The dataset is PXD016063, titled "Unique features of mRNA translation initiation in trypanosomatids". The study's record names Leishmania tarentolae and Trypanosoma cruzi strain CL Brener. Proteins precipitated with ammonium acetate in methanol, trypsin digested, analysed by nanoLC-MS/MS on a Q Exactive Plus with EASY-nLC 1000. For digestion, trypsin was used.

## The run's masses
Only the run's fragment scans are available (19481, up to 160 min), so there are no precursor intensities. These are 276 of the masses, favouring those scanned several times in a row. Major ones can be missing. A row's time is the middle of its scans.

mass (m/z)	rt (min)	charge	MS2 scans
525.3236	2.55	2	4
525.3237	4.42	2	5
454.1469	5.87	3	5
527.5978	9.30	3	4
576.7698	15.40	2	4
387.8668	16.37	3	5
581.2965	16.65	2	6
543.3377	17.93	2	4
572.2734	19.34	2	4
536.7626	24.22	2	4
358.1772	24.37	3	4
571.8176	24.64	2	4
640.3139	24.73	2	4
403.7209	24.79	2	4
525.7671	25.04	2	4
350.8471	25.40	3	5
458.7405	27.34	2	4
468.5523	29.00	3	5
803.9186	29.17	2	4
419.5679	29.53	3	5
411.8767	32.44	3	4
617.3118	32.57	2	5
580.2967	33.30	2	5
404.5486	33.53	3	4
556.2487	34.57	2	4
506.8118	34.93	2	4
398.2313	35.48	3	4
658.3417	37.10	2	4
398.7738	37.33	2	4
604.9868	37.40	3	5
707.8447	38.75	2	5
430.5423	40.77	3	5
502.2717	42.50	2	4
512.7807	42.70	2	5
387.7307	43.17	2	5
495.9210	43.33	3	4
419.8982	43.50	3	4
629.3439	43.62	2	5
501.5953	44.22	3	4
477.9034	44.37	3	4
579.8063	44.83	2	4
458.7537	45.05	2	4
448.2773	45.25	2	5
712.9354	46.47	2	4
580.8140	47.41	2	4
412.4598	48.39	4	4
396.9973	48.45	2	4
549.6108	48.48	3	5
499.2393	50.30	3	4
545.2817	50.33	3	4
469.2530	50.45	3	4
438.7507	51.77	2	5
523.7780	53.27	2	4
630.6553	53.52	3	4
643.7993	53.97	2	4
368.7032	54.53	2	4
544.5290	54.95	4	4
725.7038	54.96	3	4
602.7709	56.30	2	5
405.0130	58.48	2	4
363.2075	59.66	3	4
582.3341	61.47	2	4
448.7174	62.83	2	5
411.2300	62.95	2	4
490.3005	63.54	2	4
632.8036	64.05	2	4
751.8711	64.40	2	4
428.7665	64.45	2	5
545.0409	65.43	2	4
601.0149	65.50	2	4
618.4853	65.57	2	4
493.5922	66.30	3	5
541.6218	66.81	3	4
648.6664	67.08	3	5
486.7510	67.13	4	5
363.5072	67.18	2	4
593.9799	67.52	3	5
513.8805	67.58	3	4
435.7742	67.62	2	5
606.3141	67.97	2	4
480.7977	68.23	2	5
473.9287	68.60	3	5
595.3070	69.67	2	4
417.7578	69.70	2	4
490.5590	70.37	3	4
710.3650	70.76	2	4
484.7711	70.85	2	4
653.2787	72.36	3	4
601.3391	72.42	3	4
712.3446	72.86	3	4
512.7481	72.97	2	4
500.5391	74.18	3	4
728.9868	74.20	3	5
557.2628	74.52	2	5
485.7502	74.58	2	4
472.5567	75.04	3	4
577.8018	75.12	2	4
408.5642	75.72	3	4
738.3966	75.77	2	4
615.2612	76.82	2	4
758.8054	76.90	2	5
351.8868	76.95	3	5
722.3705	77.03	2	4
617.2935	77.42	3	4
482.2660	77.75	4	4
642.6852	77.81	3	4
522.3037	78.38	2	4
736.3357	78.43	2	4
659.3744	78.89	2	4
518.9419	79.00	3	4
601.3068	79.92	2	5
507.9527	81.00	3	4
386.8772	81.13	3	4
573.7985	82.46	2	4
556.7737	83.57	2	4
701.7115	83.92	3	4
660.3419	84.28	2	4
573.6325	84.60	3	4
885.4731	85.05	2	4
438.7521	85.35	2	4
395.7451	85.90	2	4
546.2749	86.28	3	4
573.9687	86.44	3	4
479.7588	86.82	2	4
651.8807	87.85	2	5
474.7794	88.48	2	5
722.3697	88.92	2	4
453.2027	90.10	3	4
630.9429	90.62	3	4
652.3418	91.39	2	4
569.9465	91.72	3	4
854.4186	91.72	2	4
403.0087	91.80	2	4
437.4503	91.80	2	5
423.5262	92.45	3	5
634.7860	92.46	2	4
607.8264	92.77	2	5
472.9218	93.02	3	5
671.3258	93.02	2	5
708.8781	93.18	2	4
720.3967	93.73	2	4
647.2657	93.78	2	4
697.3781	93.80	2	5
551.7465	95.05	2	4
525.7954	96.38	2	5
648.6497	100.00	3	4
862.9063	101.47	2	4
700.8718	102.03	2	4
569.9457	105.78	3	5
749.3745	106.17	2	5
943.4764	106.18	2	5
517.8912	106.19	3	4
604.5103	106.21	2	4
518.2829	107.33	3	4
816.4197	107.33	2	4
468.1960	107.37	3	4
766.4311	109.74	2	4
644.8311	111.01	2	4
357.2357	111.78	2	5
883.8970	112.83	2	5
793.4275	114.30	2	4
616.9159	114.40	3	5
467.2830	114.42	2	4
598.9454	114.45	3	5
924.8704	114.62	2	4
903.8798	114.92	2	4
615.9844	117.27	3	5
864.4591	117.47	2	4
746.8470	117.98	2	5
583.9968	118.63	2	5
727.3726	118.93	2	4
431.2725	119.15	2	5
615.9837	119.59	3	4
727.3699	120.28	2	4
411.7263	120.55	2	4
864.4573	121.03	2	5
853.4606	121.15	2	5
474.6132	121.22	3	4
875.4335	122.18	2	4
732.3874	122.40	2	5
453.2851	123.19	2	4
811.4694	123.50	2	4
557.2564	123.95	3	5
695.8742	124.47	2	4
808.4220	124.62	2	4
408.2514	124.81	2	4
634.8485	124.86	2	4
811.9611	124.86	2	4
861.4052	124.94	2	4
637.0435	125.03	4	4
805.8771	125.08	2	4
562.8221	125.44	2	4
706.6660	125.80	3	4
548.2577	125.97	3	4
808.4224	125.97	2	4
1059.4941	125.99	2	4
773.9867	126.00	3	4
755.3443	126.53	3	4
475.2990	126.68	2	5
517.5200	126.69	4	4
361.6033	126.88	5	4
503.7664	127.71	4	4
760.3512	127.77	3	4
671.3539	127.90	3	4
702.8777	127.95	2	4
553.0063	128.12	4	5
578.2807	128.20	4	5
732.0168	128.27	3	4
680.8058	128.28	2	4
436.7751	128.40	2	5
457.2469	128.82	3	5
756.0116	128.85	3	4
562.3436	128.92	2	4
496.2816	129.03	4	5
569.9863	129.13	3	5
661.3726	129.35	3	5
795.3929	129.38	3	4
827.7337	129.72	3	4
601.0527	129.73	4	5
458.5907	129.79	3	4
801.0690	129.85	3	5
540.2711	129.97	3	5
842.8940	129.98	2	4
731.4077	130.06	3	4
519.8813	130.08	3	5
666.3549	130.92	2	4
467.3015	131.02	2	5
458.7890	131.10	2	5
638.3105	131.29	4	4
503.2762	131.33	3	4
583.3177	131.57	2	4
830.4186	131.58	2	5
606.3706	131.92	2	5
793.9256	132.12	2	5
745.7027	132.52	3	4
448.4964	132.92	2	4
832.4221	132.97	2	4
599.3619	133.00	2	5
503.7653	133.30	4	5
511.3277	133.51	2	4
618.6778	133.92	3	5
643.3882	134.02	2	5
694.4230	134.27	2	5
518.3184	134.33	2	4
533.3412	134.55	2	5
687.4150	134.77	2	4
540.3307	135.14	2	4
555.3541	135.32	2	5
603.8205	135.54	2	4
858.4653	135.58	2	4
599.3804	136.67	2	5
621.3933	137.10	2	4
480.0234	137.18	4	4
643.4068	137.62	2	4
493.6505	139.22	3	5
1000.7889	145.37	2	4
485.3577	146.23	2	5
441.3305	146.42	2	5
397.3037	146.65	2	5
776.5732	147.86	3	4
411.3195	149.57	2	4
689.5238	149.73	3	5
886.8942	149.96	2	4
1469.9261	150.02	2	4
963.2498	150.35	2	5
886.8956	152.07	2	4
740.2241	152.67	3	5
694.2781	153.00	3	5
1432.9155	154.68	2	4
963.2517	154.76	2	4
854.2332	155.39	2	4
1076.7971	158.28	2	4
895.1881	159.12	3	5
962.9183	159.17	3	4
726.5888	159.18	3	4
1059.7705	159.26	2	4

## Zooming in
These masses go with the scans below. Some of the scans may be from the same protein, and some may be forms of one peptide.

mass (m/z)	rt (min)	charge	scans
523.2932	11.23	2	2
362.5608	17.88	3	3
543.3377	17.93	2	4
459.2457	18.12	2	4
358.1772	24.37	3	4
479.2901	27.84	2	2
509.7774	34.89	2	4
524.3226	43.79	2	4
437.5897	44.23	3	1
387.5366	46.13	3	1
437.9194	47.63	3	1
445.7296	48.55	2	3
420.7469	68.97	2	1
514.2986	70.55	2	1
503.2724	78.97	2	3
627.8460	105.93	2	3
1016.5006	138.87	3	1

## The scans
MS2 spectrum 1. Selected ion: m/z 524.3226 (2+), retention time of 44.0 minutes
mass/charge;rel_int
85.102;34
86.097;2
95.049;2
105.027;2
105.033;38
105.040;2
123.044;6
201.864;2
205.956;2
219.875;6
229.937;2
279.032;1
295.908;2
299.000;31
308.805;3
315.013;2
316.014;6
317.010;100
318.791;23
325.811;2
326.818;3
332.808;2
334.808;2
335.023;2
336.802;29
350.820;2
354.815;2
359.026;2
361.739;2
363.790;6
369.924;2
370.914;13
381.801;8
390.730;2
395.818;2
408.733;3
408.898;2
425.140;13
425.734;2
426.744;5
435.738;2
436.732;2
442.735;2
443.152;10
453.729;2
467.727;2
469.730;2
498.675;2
Peak assignments: -
Ranked matches: not identified

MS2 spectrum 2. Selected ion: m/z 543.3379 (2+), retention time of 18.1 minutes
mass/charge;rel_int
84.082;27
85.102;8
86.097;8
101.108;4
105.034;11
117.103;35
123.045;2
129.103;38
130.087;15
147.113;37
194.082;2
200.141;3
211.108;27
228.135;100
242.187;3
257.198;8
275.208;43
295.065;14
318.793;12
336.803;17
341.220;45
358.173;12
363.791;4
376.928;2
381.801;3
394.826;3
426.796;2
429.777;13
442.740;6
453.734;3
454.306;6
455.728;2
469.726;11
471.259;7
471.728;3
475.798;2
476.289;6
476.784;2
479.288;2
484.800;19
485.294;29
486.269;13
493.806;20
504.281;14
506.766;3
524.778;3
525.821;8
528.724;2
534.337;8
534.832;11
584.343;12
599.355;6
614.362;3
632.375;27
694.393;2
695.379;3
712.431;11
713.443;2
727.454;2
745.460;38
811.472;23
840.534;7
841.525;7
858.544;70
Peak assignments:
imm K-NH3	84.082
imm L/I	86.097
imm K	101.108
y1-H2O	129.103
y1-NH3	130.087
y1	147.113
a2	200.141
b2-NH3	211.108
b2	228.135
IK internal	242.187
y2-H2O	257.198
y2	275.208
b3	341.220
KND internal	358.173
y7 2+	429.777
b4	454.306
IKND internal	471.259
y8-H2O 2+	484.800
y8-NH3 2+	485.294
y4-H2O	486.269
y8 2+	493.806
y4	504.281
p-H2O 2+	534.337
p-NH3 2+	534.832
y5-H2O	614.362
y5	632.375
y6-H2O	727.454
y6	745.460
b7	811.472
y7-H2O	840.534
y7-NH3	841.525
y7	858.544
Ranked matches:
  VQLIKNDKK - confident
From: 40S ribosomal protein S23, putative (Tc00.1047053504181.20, Q4DTQ1, Trypanosoma cruzi)

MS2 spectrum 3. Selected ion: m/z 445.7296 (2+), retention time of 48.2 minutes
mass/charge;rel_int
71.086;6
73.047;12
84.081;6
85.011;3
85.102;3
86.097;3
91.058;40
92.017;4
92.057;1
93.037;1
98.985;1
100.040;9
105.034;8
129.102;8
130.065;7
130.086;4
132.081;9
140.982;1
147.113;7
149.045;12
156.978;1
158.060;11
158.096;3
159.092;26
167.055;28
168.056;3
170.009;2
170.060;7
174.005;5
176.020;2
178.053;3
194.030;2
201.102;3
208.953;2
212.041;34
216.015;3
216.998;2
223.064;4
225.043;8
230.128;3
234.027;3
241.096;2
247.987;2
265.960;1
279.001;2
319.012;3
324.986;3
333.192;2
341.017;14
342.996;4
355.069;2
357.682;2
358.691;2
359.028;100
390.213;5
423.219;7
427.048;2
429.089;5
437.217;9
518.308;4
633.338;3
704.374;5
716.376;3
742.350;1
Peak assignments:
imm K-NH3	84.081
y1-H2O	129.102
y1-NH3	130.086
y1	147.113
imm W	159.092
a2	230.128
y2	333.192
y3	390.213
p-NH3 2+	437.217
y4	518.308
y5	633.338
y6	704.374
Ranked matches:
  WADKGWK - probable
From: 40S ribosomal protein S23, putative (Tc00.1047053504181.20, Q4DTQ1, Trypanosoma cruzi)

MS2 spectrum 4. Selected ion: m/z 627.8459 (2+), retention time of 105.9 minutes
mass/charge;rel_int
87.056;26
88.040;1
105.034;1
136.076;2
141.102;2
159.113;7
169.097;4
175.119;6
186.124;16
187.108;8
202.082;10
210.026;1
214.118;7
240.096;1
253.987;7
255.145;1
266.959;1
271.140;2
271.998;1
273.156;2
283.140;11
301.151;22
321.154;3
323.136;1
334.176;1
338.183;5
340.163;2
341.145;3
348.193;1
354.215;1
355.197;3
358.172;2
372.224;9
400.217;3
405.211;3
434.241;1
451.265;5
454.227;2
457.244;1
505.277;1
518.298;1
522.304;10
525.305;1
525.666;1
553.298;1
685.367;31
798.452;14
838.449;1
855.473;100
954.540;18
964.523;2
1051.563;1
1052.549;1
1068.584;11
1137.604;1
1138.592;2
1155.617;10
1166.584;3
Peak assignments:
imm N	87.056
imm Y	136.076
a2	159.113
b2-H2O	169.097
y1	175.119
NV-CO internal	186.124
b2	187.108
SN internal	202.082
NV internal	214.118
NVG internal	271.140
a3	273.156
b3-H2O	283.140
b3	301.151
y2-NH3	321.154
GLY internal	334.176
y2	338.183
LYA internal	348.193
SNVG internal	358.172
a4	372.224
b4	400.217
GLYA internal	405.211
y3-NH3	434.241
y3	451.265
b5	457.244
y4-NH3	505.277
y4	522.304
b6-NH3	553.298
y5	685.367
y6	798.452
y7-NH3	838.449
y7	855.473
y8	954.540
y9-NH3	1051.563
y9	1068.584
y10-H2O	1137.604
y10-NH3	1138.592
y10	1155.617
Ranked matches:
  VSNVGLYALYR - confident
From: 40S ribosomal protein S23, putative (Tc00.1047053504181.20, Q4DTQ1, Trypanosoma cruzi)

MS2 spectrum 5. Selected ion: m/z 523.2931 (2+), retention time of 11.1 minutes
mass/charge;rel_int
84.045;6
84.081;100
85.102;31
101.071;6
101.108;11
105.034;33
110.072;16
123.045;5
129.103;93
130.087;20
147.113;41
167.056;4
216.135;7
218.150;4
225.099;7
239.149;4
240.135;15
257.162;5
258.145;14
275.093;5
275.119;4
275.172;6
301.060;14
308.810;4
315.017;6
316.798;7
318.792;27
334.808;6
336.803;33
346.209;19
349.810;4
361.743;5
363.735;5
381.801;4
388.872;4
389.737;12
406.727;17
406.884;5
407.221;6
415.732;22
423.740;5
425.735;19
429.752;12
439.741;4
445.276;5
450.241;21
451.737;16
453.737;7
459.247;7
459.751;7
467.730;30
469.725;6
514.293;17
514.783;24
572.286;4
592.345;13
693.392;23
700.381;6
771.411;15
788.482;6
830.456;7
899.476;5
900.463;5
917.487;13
Peak assignments:
imm Q-NH3	84.045
imm K-NH3	84.081
imm Q	101.071
a1	101.108
imm H	110.072
y1-H2O	129.103
y1-NH3	130.087
y1	147.113
b2	216.135
y2-H2O	257.162
y2-NH3	258.145
y2	275.172
y3	346.209
y7-H2O 2+	406.727
y7-NH3 2+	407.221
y7 2+	415.732
y4	445.276
b8 2+	450.241
y8 2+	459.247
y8 2+ iso1	459.751
p-H2O 2+	514.293
p-NH3 2+	514.783
y5	592.345
y6	693.392
b6	700.381
b7	771.411
y7	830.456
b8	899.476
y8-NH3	900.463
y8	917.487
Ranked matches:
  KSHTFVAQK - confident
From: 40S ribosomal protein S23, putative (Tc00.1047053504181.20, Q4DTQ1, Trypanosoma cruzi)

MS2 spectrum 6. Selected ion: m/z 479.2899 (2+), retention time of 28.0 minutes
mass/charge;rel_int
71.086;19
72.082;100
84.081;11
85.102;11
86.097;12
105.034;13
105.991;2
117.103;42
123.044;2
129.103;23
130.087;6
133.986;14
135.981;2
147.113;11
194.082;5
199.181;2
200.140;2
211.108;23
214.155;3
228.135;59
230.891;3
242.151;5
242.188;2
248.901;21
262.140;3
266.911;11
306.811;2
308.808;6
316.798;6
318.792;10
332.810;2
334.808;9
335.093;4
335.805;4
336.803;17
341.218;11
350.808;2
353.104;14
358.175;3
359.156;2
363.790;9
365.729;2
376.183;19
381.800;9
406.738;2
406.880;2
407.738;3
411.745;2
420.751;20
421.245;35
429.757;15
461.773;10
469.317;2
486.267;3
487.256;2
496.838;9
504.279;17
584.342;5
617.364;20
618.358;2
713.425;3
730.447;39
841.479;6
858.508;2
Relative to scan 2, this peptide measures about 128.10 Da lighter. Shared peaks include that scan's b2, b3 and y1. Shifted by that mass, divided by the ion's charge: scan 2's y4 to 376.183 (y3 here), y5 to 504.279 (y4 here), y6 to 617.364 (y5 here), y7 to 730.447 (y6 here), y7 2+ to 365.729 (y6 2+ here).
Peak assignments:
imm V	72.082
imm K-NH3	84.081
imm L/I	86.097
y1-H2O	129.103
y1-NH3	130.087
y1	147.113
a2	200.140
b2-NH3	211.108
QL-CO internal	214.155
b2	228.135
QL internal	242.151
IK internal	242.188
y2	262.140
b3	341.218
y3-H2O	358.175
y3-NH3	359.156
y6 2+	365.729
y3	376.183
y7-H2O 2+	420.751
y7-NH3 2+	421.245
y7 2+	429.757
LIKN internal	469.317
y4-H2O	486.267
y4-NH3	487.256
y4	504.279
y5	617.364
y6-NH3	713.425
y6	730.447
y7-NH3	841.479
y7	858.508
Ranked matches:
  VQLIKNDK - confident
From: 40S ribosomal protein S23, putative (Tc00.1047053504181.20, Q4DTQ1, Trypanosoma cruzi)

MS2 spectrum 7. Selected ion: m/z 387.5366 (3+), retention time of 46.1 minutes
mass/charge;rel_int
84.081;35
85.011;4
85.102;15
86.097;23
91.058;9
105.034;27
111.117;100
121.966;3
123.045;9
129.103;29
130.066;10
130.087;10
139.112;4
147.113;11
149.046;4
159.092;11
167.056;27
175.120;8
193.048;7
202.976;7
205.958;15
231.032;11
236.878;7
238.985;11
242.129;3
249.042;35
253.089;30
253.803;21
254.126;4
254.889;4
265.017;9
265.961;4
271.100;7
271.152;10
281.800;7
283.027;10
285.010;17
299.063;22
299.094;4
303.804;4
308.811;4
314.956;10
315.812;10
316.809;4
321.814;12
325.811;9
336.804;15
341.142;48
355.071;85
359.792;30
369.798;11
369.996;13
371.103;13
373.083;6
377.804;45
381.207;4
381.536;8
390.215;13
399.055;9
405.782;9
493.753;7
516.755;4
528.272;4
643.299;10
Peak assignments:
imm K-NH3	84.081
y1-H2O	129.103
y1-NH3	130.087
y1	147.113
imm W	159.092
b2-NH3	254.126
b2	271.152
p-H2O 3+	381.536
y3	390.215
b4	528.272
b5	643.299
Ranked matches:
  NRWADKGWK - likely
From: 40S ribosomal protein S23, putative (Tc00.1047053504181.20, Q4DTQ1, Trypanosoma cruzi), if the peptide is right

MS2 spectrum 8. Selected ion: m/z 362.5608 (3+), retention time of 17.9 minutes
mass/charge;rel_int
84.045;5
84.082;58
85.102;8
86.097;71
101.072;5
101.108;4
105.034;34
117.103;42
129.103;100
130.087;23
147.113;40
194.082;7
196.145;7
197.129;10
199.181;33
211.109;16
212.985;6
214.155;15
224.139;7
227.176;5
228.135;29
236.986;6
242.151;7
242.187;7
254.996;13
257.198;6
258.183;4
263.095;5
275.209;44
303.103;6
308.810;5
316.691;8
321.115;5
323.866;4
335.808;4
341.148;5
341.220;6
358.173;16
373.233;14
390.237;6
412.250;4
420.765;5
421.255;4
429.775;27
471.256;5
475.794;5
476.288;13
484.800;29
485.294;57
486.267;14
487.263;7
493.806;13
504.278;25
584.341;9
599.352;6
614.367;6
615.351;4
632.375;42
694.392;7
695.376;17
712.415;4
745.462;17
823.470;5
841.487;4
The same neutral mass as scan 2, in a different charge state and at about the same time. The peaks in common include that scan's b3, y1, y2, y4, y5, y6, y7 2+ and y8 2+.
Peak assignments:
imm Q-NH3	84.045
imm K-NH3	84.082
imm L/I	86.097
imm Q	101.072
imm K	101.108
y1-H2O	129.103
y1-NH3	130.087
y1	147.113
LI-CO internal	199.181
b2-NH3	211.109
QL-CO internal	214.155
LI internal	227.176
b2	228.135
QL internal	242.151
IK internal	242.187
y2-H2O	257.198
y2-NH3	258.183
y2	275.209
y5 2+	316.691
b3	341.220
KND internal	358.173
y6 2+	373.233
y3	390.237
y7 2+	429.775
IKND internal	471.256
y8-H2O 2+	484.800
y8-NH3 2+	485.294
y4-H2O	486.267
y8 2+	493.806
y4	504.278
y5-H2O	614.367
y5-NH3	615.351
y5	632.375
y6	745.462
Ranked matches:
  VQLIKNDKK - confident
From: 40S ribosomal protein S23, putative (Tc00.1047053504181.20, Q4DTQ1, Trypanosoma cruzi)

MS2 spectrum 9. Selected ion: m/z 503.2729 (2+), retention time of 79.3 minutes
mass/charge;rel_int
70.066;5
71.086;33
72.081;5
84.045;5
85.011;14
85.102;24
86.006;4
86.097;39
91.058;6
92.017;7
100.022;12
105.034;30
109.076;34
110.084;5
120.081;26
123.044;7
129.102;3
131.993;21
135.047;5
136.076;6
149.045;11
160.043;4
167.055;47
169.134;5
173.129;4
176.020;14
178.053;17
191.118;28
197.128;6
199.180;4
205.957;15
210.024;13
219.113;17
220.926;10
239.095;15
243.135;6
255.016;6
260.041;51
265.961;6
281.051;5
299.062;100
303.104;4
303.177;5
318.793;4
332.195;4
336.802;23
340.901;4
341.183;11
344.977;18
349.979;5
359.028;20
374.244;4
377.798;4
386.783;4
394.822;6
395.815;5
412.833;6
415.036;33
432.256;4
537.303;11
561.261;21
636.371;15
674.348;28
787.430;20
Peak assignments:
imm E-H2O	84.045
imm L/I	86.097
imm F	120.081
a2	191.118
b2	219.113
y2	303.177
b3	332.195
FLI internal	374.244
y4	561.261
y5	674.348
y6	787.430
Ranked matches:
  AFLIEEQR - probable
From: 60S ribosomal protein L34, putative (Tc00.1047053511261.140, Q4DL18, Trypanosoma cruzi)

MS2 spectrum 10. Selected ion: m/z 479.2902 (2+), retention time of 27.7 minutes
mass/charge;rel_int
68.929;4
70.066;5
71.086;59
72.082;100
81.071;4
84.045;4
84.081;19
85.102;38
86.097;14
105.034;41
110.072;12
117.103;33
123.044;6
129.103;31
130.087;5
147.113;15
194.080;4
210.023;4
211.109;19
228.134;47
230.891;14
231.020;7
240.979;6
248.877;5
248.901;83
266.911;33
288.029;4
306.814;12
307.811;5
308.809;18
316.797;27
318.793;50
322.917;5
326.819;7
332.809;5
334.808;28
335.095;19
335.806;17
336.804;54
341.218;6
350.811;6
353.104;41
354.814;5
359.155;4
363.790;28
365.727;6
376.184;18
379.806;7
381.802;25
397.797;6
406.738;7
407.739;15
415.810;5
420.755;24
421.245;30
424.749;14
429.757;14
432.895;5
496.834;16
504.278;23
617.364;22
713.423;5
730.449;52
Same precursor as scan 6 and at about the same time. Shared peaks include that scan's b3, y1, y3, y4, y5, y6, y6 2+ and y7 2+.
Peak assignments:
imm V	72.082
imm Q-NH3	84.045
imm K-NH3	84.081
imm L/I	86.097
y1-H2O	129.103
y1-NH3	130.087
y1	147.113
b2-NH3	211.109
b2	228.134
b3	341.218
y3-NH3	359.155
y6 2+	365.727
y3	376.184
y7-H2O 2+	420.755
y7-NH3 2+	421.245
y7 2+	429.757
y4	504.278
y5	617.364
y6-NH3	713.423
y6	730.449
Ranked matches:
  VQLIKNDK - confident
From: 40S ribosomal protein S23, putative (Tc00.1047053504181.20, Q4DTQ1, Trypanosoma cruzi)

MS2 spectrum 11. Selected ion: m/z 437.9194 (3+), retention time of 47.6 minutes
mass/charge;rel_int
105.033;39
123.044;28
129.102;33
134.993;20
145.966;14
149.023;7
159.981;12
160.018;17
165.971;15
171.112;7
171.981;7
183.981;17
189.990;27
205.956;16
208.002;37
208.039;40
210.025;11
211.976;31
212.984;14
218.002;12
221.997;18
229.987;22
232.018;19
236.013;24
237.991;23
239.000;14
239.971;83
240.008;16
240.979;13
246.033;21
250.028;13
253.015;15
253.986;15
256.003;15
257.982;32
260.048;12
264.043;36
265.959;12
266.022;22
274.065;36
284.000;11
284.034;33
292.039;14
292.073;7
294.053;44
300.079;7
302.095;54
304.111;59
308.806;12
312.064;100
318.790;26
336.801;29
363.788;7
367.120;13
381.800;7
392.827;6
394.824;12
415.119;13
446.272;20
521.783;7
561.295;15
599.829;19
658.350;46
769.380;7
Peak assignments:
b2	171.112
y4	446.272
y10 2+	521.783
y5	561.295
y12 2+	599.829
y6	658.350
y7-NH3	769.380
Ranked matches:
  IGVGAKQPN(deam)SAIR - probable
From: 40S ribosomal protein S23, putative (Tc00.1047053504181.20, Q4DTQ1, Trypanosoma cruzi)

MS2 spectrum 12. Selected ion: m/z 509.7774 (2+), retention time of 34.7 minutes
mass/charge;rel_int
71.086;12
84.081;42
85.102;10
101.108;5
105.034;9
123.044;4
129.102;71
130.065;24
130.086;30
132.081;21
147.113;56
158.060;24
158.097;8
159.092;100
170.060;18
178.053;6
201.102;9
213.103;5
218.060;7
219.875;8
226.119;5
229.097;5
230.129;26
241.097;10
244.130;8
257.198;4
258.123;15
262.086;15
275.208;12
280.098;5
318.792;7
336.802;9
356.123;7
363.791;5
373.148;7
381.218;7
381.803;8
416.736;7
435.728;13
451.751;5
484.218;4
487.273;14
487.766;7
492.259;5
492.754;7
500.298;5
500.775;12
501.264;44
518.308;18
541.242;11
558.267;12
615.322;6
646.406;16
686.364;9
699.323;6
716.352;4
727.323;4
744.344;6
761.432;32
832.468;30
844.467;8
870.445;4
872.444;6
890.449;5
Against scan 3, the neutral mass is about 128.10 Da heavier. Shared peaks include that scan's y1. Moved by the same mass: that scan's y3 to 518.308 (y4 here), y4 to 646.406 (y5 here), y5 to 761.432 (y6 here), y6 to 832.468 (y7 here).
Peak assignments:
imm K-NH3	84.081
imm K	101.108
y1-H2O	129.102
y1-NH3	130.086
y1	147.113
imm W	159.092
a2	230.129
DK internal	244.130
y2-H2O	257.198
b2	258.123
y2	275.208
b3	373.148
y6 2+	381.218
y7 2+	416.736
b4-NH3	484.218
y4-H2O	500.298
p-H2O 2+	500.775
p-NH3 2+	501.264
y4	518.308
b5-NH3	541.242
b5	558.267
y5	646.406
a6	716.352
b6-NH3	727.323
b6	744.344
y6	761.432
y7	832.468
b7	872.444
Ranked matches:
  WADKGWKK - confident
From: 40S ribosomal protein S23, putative (Tc00.1047053504181.20, Q4DTQ1, Trypanosoma cruzi)

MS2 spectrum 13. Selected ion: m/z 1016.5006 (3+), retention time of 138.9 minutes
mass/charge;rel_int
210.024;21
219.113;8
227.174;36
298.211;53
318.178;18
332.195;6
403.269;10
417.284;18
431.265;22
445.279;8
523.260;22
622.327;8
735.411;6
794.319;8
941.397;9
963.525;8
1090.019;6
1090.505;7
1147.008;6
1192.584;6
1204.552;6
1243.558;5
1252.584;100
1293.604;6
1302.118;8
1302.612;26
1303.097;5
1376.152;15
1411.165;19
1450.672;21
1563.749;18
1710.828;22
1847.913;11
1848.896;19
Peak assignments:
AF internal	219.113
b2	227.174
b3	298.211
AFV internal	318.178
IAF internal	332.195
a4	417.284
IAFV internal	431.265
b4	445.279
y5	523.260
y6	622.327
y7	735.411
y9	963.525
y11	1192.584
y22-H2O 2+	1243.558
y22 2+	1252.584
y23-NH3 2+	1293.604
y23 2+	1302.118
y25 2+	1411.165
y13	1450.672
y14	1563.749
y15	1710.828
y16	1847.913
Ranked matches:
  IIAFVPNDGC(cam)LHFIEENDEVLVSGFGR - confident
From: 40S ribosomal protein S23, putative (Tc00.1047053504181.20, Q4DTQ1, Trypanosoma cruzi)

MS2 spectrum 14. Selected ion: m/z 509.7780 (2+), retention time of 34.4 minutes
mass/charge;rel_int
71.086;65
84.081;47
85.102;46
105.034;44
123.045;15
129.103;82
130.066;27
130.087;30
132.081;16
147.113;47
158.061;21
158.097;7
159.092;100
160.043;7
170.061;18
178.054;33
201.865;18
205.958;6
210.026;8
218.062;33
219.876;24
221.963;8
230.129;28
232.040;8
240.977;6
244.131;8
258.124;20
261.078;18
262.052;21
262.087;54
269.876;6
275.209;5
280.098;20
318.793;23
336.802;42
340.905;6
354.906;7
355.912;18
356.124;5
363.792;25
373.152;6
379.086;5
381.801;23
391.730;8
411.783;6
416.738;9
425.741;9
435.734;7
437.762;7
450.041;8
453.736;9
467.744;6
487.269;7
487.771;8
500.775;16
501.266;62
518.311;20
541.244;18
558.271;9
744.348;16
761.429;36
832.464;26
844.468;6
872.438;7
Same precursor as scan 12 and at about the same time. Recurring here: scan 12's b6, b7, y1, y2, y4, y6, y7 and y7 2+.
Peak assignments:
imm K-NH3	84.081
y1-H2O	129.103
y1-NH3	130.087
y1	147.113
imm W	159.092
a2	230.129
b2	258.124
y2	275.209
b3	373.152
y7 2+	416.738
p-H2O 2+	500.775
p-NH3 2+	501.266
y4	518.311
b5-NH3	541.244
b5	558.271
b6	744.348
y6	761.429
y7	832.464
b7	872.438
Ranked matches:
  WADKGWKK - confident
From: 40S ribosomal protein S23, putative (Tc00.1047053504181.20, Q4DTQ1, Trypanosoma cruzi)

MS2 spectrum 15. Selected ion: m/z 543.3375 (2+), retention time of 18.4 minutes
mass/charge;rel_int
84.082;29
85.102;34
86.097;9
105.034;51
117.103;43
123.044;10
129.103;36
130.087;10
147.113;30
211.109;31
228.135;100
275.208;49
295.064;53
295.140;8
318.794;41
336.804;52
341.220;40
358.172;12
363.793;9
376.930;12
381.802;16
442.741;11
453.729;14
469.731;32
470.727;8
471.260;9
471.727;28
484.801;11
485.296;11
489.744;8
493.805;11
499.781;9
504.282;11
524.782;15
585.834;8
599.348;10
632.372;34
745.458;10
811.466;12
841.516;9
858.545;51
The same neutral mass as scan 8, at another charge. Shared peaks include scan 8's b2, b3, y1, y2, y4, y5, y6 and y8 2+.
Peak assignments:
imm K-NH3	84.082
imm L/I	86.097
y1-H2O	129.103
y1-NH3	130.087
y1	147.113
b2-NH3	211.109
b2	228.135
y2	275.208
b3	341.220
KND internal	358.172
IKND internal	471.260
y8-H2O 2+	484.801
y8-NH3 2+	485.296
y8 2+	493.805
y4	504.282
y5	632.372
y6	745.458
b7	811.466
y7-NH3	841.516
y7	858.545
Ranked matches:
  VQLIKNDKK - confident
From: 40S ribosomal protein S23, putative (Tc00.1047053504181.20, Q4DTQ1, Trypanosoma cruzi)

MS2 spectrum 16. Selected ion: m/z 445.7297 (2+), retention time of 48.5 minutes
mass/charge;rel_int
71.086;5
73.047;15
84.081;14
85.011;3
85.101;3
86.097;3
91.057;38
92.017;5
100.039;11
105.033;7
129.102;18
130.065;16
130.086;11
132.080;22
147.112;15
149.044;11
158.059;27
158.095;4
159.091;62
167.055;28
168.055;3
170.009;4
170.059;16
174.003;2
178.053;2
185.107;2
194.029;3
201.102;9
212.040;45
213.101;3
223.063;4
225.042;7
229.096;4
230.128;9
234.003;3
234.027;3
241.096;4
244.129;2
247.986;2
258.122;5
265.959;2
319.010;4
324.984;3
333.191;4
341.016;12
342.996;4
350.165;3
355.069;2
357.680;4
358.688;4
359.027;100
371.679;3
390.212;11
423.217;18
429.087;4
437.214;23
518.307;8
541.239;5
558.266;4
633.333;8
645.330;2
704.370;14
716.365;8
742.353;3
Same precursor as scan 3 and at about the same time. The peaks in common include scan 3's y1, y2, y3, y4, y5 and y6.
Peak assignments:
imm K-NH3	84.081
y1-H2O	129.102
y1-NH3	130.086
y1	147.112
imm W	159.091
a2	230.128
b2	258.122
y2	333.191
y3	390.212
p-NH3 2+	437.214
y4	518.307
b5-NH3	541.239
b5	558.266
y5	633.333
y6	704.370
Ranked matches:
  WADKGWK - confident
From: 40S ribosomal protein S23, putative (Tc00.1047053504181.20, Q4DTQ1, Trypanosoma cruzi)

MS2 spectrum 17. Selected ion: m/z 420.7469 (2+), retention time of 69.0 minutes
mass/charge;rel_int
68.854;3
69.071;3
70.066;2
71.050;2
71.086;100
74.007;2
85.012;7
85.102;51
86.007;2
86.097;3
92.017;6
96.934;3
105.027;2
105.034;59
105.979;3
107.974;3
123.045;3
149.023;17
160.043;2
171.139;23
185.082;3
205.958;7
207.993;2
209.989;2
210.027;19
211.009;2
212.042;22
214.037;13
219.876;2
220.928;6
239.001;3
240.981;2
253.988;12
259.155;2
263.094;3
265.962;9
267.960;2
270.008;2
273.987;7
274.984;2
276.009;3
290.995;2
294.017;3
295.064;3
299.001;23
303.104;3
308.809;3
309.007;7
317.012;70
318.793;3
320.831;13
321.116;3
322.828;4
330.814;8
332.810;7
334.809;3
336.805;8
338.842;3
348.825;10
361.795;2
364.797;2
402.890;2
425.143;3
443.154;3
Peak assignments: -
Ranked matches: no peptide assigned

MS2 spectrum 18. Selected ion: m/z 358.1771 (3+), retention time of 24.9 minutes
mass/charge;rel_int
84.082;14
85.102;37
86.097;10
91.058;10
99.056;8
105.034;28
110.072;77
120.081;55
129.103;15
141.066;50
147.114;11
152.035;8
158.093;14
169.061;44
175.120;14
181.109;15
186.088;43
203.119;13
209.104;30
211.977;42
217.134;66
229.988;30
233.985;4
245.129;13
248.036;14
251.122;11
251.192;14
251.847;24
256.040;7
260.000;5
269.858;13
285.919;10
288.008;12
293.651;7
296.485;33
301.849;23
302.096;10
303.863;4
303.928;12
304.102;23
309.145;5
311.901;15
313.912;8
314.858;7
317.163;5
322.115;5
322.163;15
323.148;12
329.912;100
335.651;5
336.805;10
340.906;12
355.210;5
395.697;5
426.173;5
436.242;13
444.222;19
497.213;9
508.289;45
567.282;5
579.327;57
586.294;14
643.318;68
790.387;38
Peak assignments:
imm K-NH3	84.082
imm H	110.072
imm F	120.081
y1-H2O	129.103
y1	147.114
a2	158.093
b2-NH3	169.061
b2	186.088
y6 2+	293.651
y9 3+	296.485
y7 2+	322.163
y3	355.210
y8 2+	395.697
y9 2+	444.222
y6	586.294
y7	643.318
y8	790.387
Ranked matches:
  ANPFGGSSHAK - confident
From: 40S ribosomal protein S23, putative (Tc00.1047053504181.20, Q4DTQ1, Trypanosoma cruzi)

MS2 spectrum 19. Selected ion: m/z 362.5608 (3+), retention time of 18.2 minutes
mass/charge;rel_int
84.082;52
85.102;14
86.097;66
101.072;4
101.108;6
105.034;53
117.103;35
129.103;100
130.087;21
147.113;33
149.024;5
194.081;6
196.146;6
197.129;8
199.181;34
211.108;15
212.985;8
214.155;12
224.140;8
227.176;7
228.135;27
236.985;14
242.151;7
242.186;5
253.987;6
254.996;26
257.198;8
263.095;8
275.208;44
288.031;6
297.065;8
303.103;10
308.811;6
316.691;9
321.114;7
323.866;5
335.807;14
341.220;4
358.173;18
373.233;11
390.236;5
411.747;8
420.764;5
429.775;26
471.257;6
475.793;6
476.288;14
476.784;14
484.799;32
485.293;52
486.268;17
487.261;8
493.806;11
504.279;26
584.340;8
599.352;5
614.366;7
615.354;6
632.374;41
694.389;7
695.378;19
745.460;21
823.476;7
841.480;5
The same precursor as scan 8 and at about the same time. The peaks in common include that scan's y3, y4, y5, y5 2+, y6, y6 2+, y7 2+ and y8 2+.
Peak assignments:
imm K-NH3	84.082
imm L/I	86.097
imm Q	101.072
imm K	101.108
y1-H2O	129.103
y1-NH3	130.087
y1	147.113
LI-CO internal	199.181
b2-NH3	211.108
QL-CO internal	214.155
LI internal	227.176
b2	228.135
QL internal	242.151
IK internal	242.186
y2-H2O	257.198
y2	275.208
y5 2+	316.691
b3	341.220
KND internal	358.173
y6 2+	373.233
y3	390.236
y7 2+	429.775
IKND internal	471.257
y8-H2O 2+	484.799
y8-NH3 2+	485.293
y4-H2O	486.268
y8 2+	493.806
y4	504.279
y5-H2O	614.366
y5-NH3	615.354
y5	632.374
y6	745.460
Ranked matches:
  VQLIKNDKK - confident
From: 40S ribosomal protein S23, putative (Tc00.1047053504181.20, Q4DTQ1, Trypanosoma cruzi)

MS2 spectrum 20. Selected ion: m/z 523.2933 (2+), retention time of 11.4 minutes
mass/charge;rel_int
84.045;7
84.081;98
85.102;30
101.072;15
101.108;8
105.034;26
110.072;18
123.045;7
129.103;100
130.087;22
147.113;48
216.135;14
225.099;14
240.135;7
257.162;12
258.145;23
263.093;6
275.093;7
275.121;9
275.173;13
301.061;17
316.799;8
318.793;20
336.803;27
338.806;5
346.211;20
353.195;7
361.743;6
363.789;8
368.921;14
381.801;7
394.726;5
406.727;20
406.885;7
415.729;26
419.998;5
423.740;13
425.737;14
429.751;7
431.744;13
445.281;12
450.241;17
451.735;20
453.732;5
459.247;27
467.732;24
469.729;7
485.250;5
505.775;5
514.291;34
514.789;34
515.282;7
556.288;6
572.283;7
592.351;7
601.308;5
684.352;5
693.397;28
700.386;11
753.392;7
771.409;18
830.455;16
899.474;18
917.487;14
The same precursor as scan 5 and at about the same time. Recurring here: scan 5's y3, y4, y5, y6, y7, y7 2+, y8 and y8 2+.
Peak assignments:
imm Q-NH3	84.045
imm K-NH3	84.081
imm Q	101.072
a1	101.108
imm H	110.072
y1-H2O	129.103
y1-NH3	130.087
y1	147.113
b2	216.135
SH internal	225.099
y2-H2O	257.162
y2-NH3	258.145
y2	275.173
y3	346.211
b3	353.195
y7-H2O 2+	406.727
y7 2+	415.729
y4	445.281
b8 2+	450.241
y8 2+	459.247
HTFV internal	485.250
p-H2O 2+	514.291
p-NH3 2+	514.789
y5	592.351
b5	601.308
y6	693.397
b6	700.386
b7	771.409
y7	830.455
b8	899.474
y8	917.487
Ranked matches:
  KSHTFVAQK - confident
From: 40S ribosomal protein S23, putative (Tc00.1047053504181.20, Q4DTQ1, Trypanosoma cruzi)

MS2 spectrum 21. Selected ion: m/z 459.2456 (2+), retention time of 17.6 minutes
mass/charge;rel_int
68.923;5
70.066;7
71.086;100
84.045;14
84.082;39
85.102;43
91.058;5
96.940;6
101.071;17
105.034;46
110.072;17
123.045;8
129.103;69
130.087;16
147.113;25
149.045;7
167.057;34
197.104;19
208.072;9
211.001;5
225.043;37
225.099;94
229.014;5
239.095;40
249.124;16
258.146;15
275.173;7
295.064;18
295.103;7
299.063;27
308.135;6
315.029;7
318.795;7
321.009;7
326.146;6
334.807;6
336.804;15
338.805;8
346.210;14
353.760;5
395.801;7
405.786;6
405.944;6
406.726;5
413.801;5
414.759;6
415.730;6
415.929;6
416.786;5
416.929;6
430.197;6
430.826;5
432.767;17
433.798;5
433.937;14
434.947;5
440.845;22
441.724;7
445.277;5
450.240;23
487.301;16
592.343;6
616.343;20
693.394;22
Against scan 5, the neutral mass is about 128.09 Da lighter. The peaks in common include that scan's y1, y2, y3, y4, y5, y6 and y7 2+.
Peak assignments:
imm Q-NH3	84.045
imm K-NH3	84.082
imm Q	101.071
imm H	110.072
y1-H2O	129.103
y1-NH3	130.087
y1	147.113
a2	197.104
b2	225.099
y2-NH3	258.146
y2	275.173
b3-H2O	308.135
b3	326.146
y3	346.210
y7-H2O 2+	406.726
y7 2+	415.730
y4	445.277
p-H2O 2+	450.240
y5	592.343
y6	693.394
Ranked matches:
  SHTFVAQK - confident
From: 40S ribosomal protein S23, putative (Tc00.1047053504181.20, Q4DTQ1, Trypanosoma cruzi)

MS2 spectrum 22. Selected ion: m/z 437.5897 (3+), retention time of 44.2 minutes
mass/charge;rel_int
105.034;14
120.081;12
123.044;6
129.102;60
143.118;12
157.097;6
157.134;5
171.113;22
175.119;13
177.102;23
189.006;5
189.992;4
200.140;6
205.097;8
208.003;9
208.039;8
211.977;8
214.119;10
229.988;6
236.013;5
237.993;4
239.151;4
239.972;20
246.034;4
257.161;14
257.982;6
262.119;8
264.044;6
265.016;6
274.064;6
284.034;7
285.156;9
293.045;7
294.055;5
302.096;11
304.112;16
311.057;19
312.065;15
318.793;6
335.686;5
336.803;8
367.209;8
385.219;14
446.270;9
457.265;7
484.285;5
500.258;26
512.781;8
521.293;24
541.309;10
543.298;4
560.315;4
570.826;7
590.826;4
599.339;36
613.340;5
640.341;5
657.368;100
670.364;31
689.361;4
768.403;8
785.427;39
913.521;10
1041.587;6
Compared with scan 11, this peptide measures about 0.99 Da lighter. The peaks in common include that scan's b2 and y4. Shifted by that mass, divided by the ion's charge: that scan's y5 to 560.315, y6 to 657.368, y10 2+ to 521.293, y12 2+ to 599.339.
Peak assignments:
a2	143.118
b2	171.113
y1	175.119
GVG internal	214.119
GAK internal	257.161
GVGA internal	285.156
GAKQ internal	385.219
y4	446.270
y8 2+	457.265
y10-NH3 2+	512.781
y10 2+	521.293
y5	560.315
y11 2+	570.826
y12-NH3 2+	590.826
y12 2+	599.339
y6-NH3	640.341
y6	657.368
y7-NH3	768.403
y7	785.427
y8	913.521
y10	1041.587
Ranked matches:
  IGVGAKQPNSAIR - confident
From: 40S ribosomal protein S23, putative (Tc00.1047053504181.20, Q4DTQ1, Trypanosoma cruzi)
Further peaks fit a co-eluting peptide: GFGISTHR [z=2] - b2 205.097, b3 262.119, y4 500.258, y5 613.340, y6 670.364

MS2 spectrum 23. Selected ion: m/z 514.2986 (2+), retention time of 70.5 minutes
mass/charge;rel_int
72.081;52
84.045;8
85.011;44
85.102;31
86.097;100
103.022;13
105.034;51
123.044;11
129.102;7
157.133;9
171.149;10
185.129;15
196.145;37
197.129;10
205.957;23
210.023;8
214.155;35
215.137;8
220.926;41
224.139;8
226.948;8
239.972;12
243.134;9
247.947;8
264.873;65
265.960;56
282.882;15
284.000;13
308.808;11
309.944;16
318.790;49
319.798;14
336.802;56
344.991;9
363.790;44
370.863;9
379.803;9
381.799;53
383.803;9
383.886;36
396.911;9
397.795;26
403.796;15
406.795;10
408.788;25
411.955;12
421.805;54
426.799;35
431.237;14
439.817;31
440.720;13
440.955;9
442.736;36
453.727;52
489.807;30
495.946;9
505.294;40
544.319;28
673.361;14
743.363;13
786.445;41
Peak assignments:
imm E-H2O	84.045
imm L/I	86.097
a2	214.155
b2-H2O	224.139
y3	431.237
p-H2O 2+	505.294
y4	544.319
y5	673.361
y6	786.445
Ranked matches:
  QLLEIQQR - likely
From: Kinteoplast poly(A) polymerase complex 1 subunit (Tc00.1047053511545.70, Q4DMS4, Trypanosoma cruzi), if the peptide is right

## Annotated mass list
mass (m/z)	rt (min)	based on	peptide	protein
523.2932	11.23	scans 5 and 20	KSHTFVAQK	40S ribosomal protein S23, putative (Q4DTQ1)
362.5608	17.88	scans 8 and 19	VQLIKNDKK	40S ribosomal protein S23, putative (Q4DTQ1)
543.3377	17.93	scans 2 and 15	VQLIKNDKK	40S ribosomal protein S23, putative (Q4DTQ1)
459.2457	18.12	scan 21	SHTFVAQK	40S ribosomal protein S23, putative (Q4DTQ1)
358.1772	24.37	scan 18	ANPFGGSSHAK	40S ribosomal protein S23, putative (Q4DTQ1)
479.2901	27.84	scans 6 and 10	VQLIKNDK	40S ribosomal protein S23, putative (Q4DTQ1)
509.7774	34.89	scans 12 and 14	WADKGWKK	40S ribosomal protein S23, putative (Q4DTQ1)
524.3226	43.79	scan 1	no label	-
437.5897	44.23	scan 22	IGVGAKQPNSAIR	40S ribosomal protein S23, putative (Q4DTQ1)
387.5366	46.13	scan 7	NRWADKGWK (uncertain)	40S ribosomal protein S23, putative (Q4DTQ1), if the peptide is right
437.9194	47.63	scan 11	IGVGAKQPN(deam)SAIR	40S ribosomal protein S23, putative (Q4DTQ1)
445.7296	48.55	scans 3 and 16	WADKGWK	40S ribosomal protein S23, putative (Q4DTQ1)
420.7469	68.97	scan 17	no label	-
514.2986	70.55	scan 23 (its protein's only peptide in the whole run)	QLLEIQQR (uncertain)	Kinteoplast poly(A) polymerase complex 1 subunit (Q4DMS4), if the peptide is right (rests on one peptide)
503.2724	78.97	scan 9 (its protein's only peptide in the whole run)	AFLIEEQR	60S ribosomal protein L34, putative (Q4DL18) (rests on one peptide)
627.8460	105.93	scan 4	VSNVGLYALYR	40S ribosomal protein S23, putative (Q4DTQ1)
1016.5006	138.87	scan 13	IIAFVPNDGC(cam)LHFIEENDEVLVSGFGR	40S ribosomal protein S23, putative (Q4DTQ1)

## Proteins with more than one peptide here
- Scans 2, 3, 4, 5, 6, 8, 10, 11, 12, 13, 14, 15, 16, 18, 19, 20, 21 and 22: 10 peptides of 40S ribosomal protein S23, putative (Tc00.1047053504181.20, Q4DTQ1, Trypanosoma cruzi). These scans cover residues 22-48, 55-67, 72-107 and 125-135 of its 143 residues. Scan 7 may belong here too.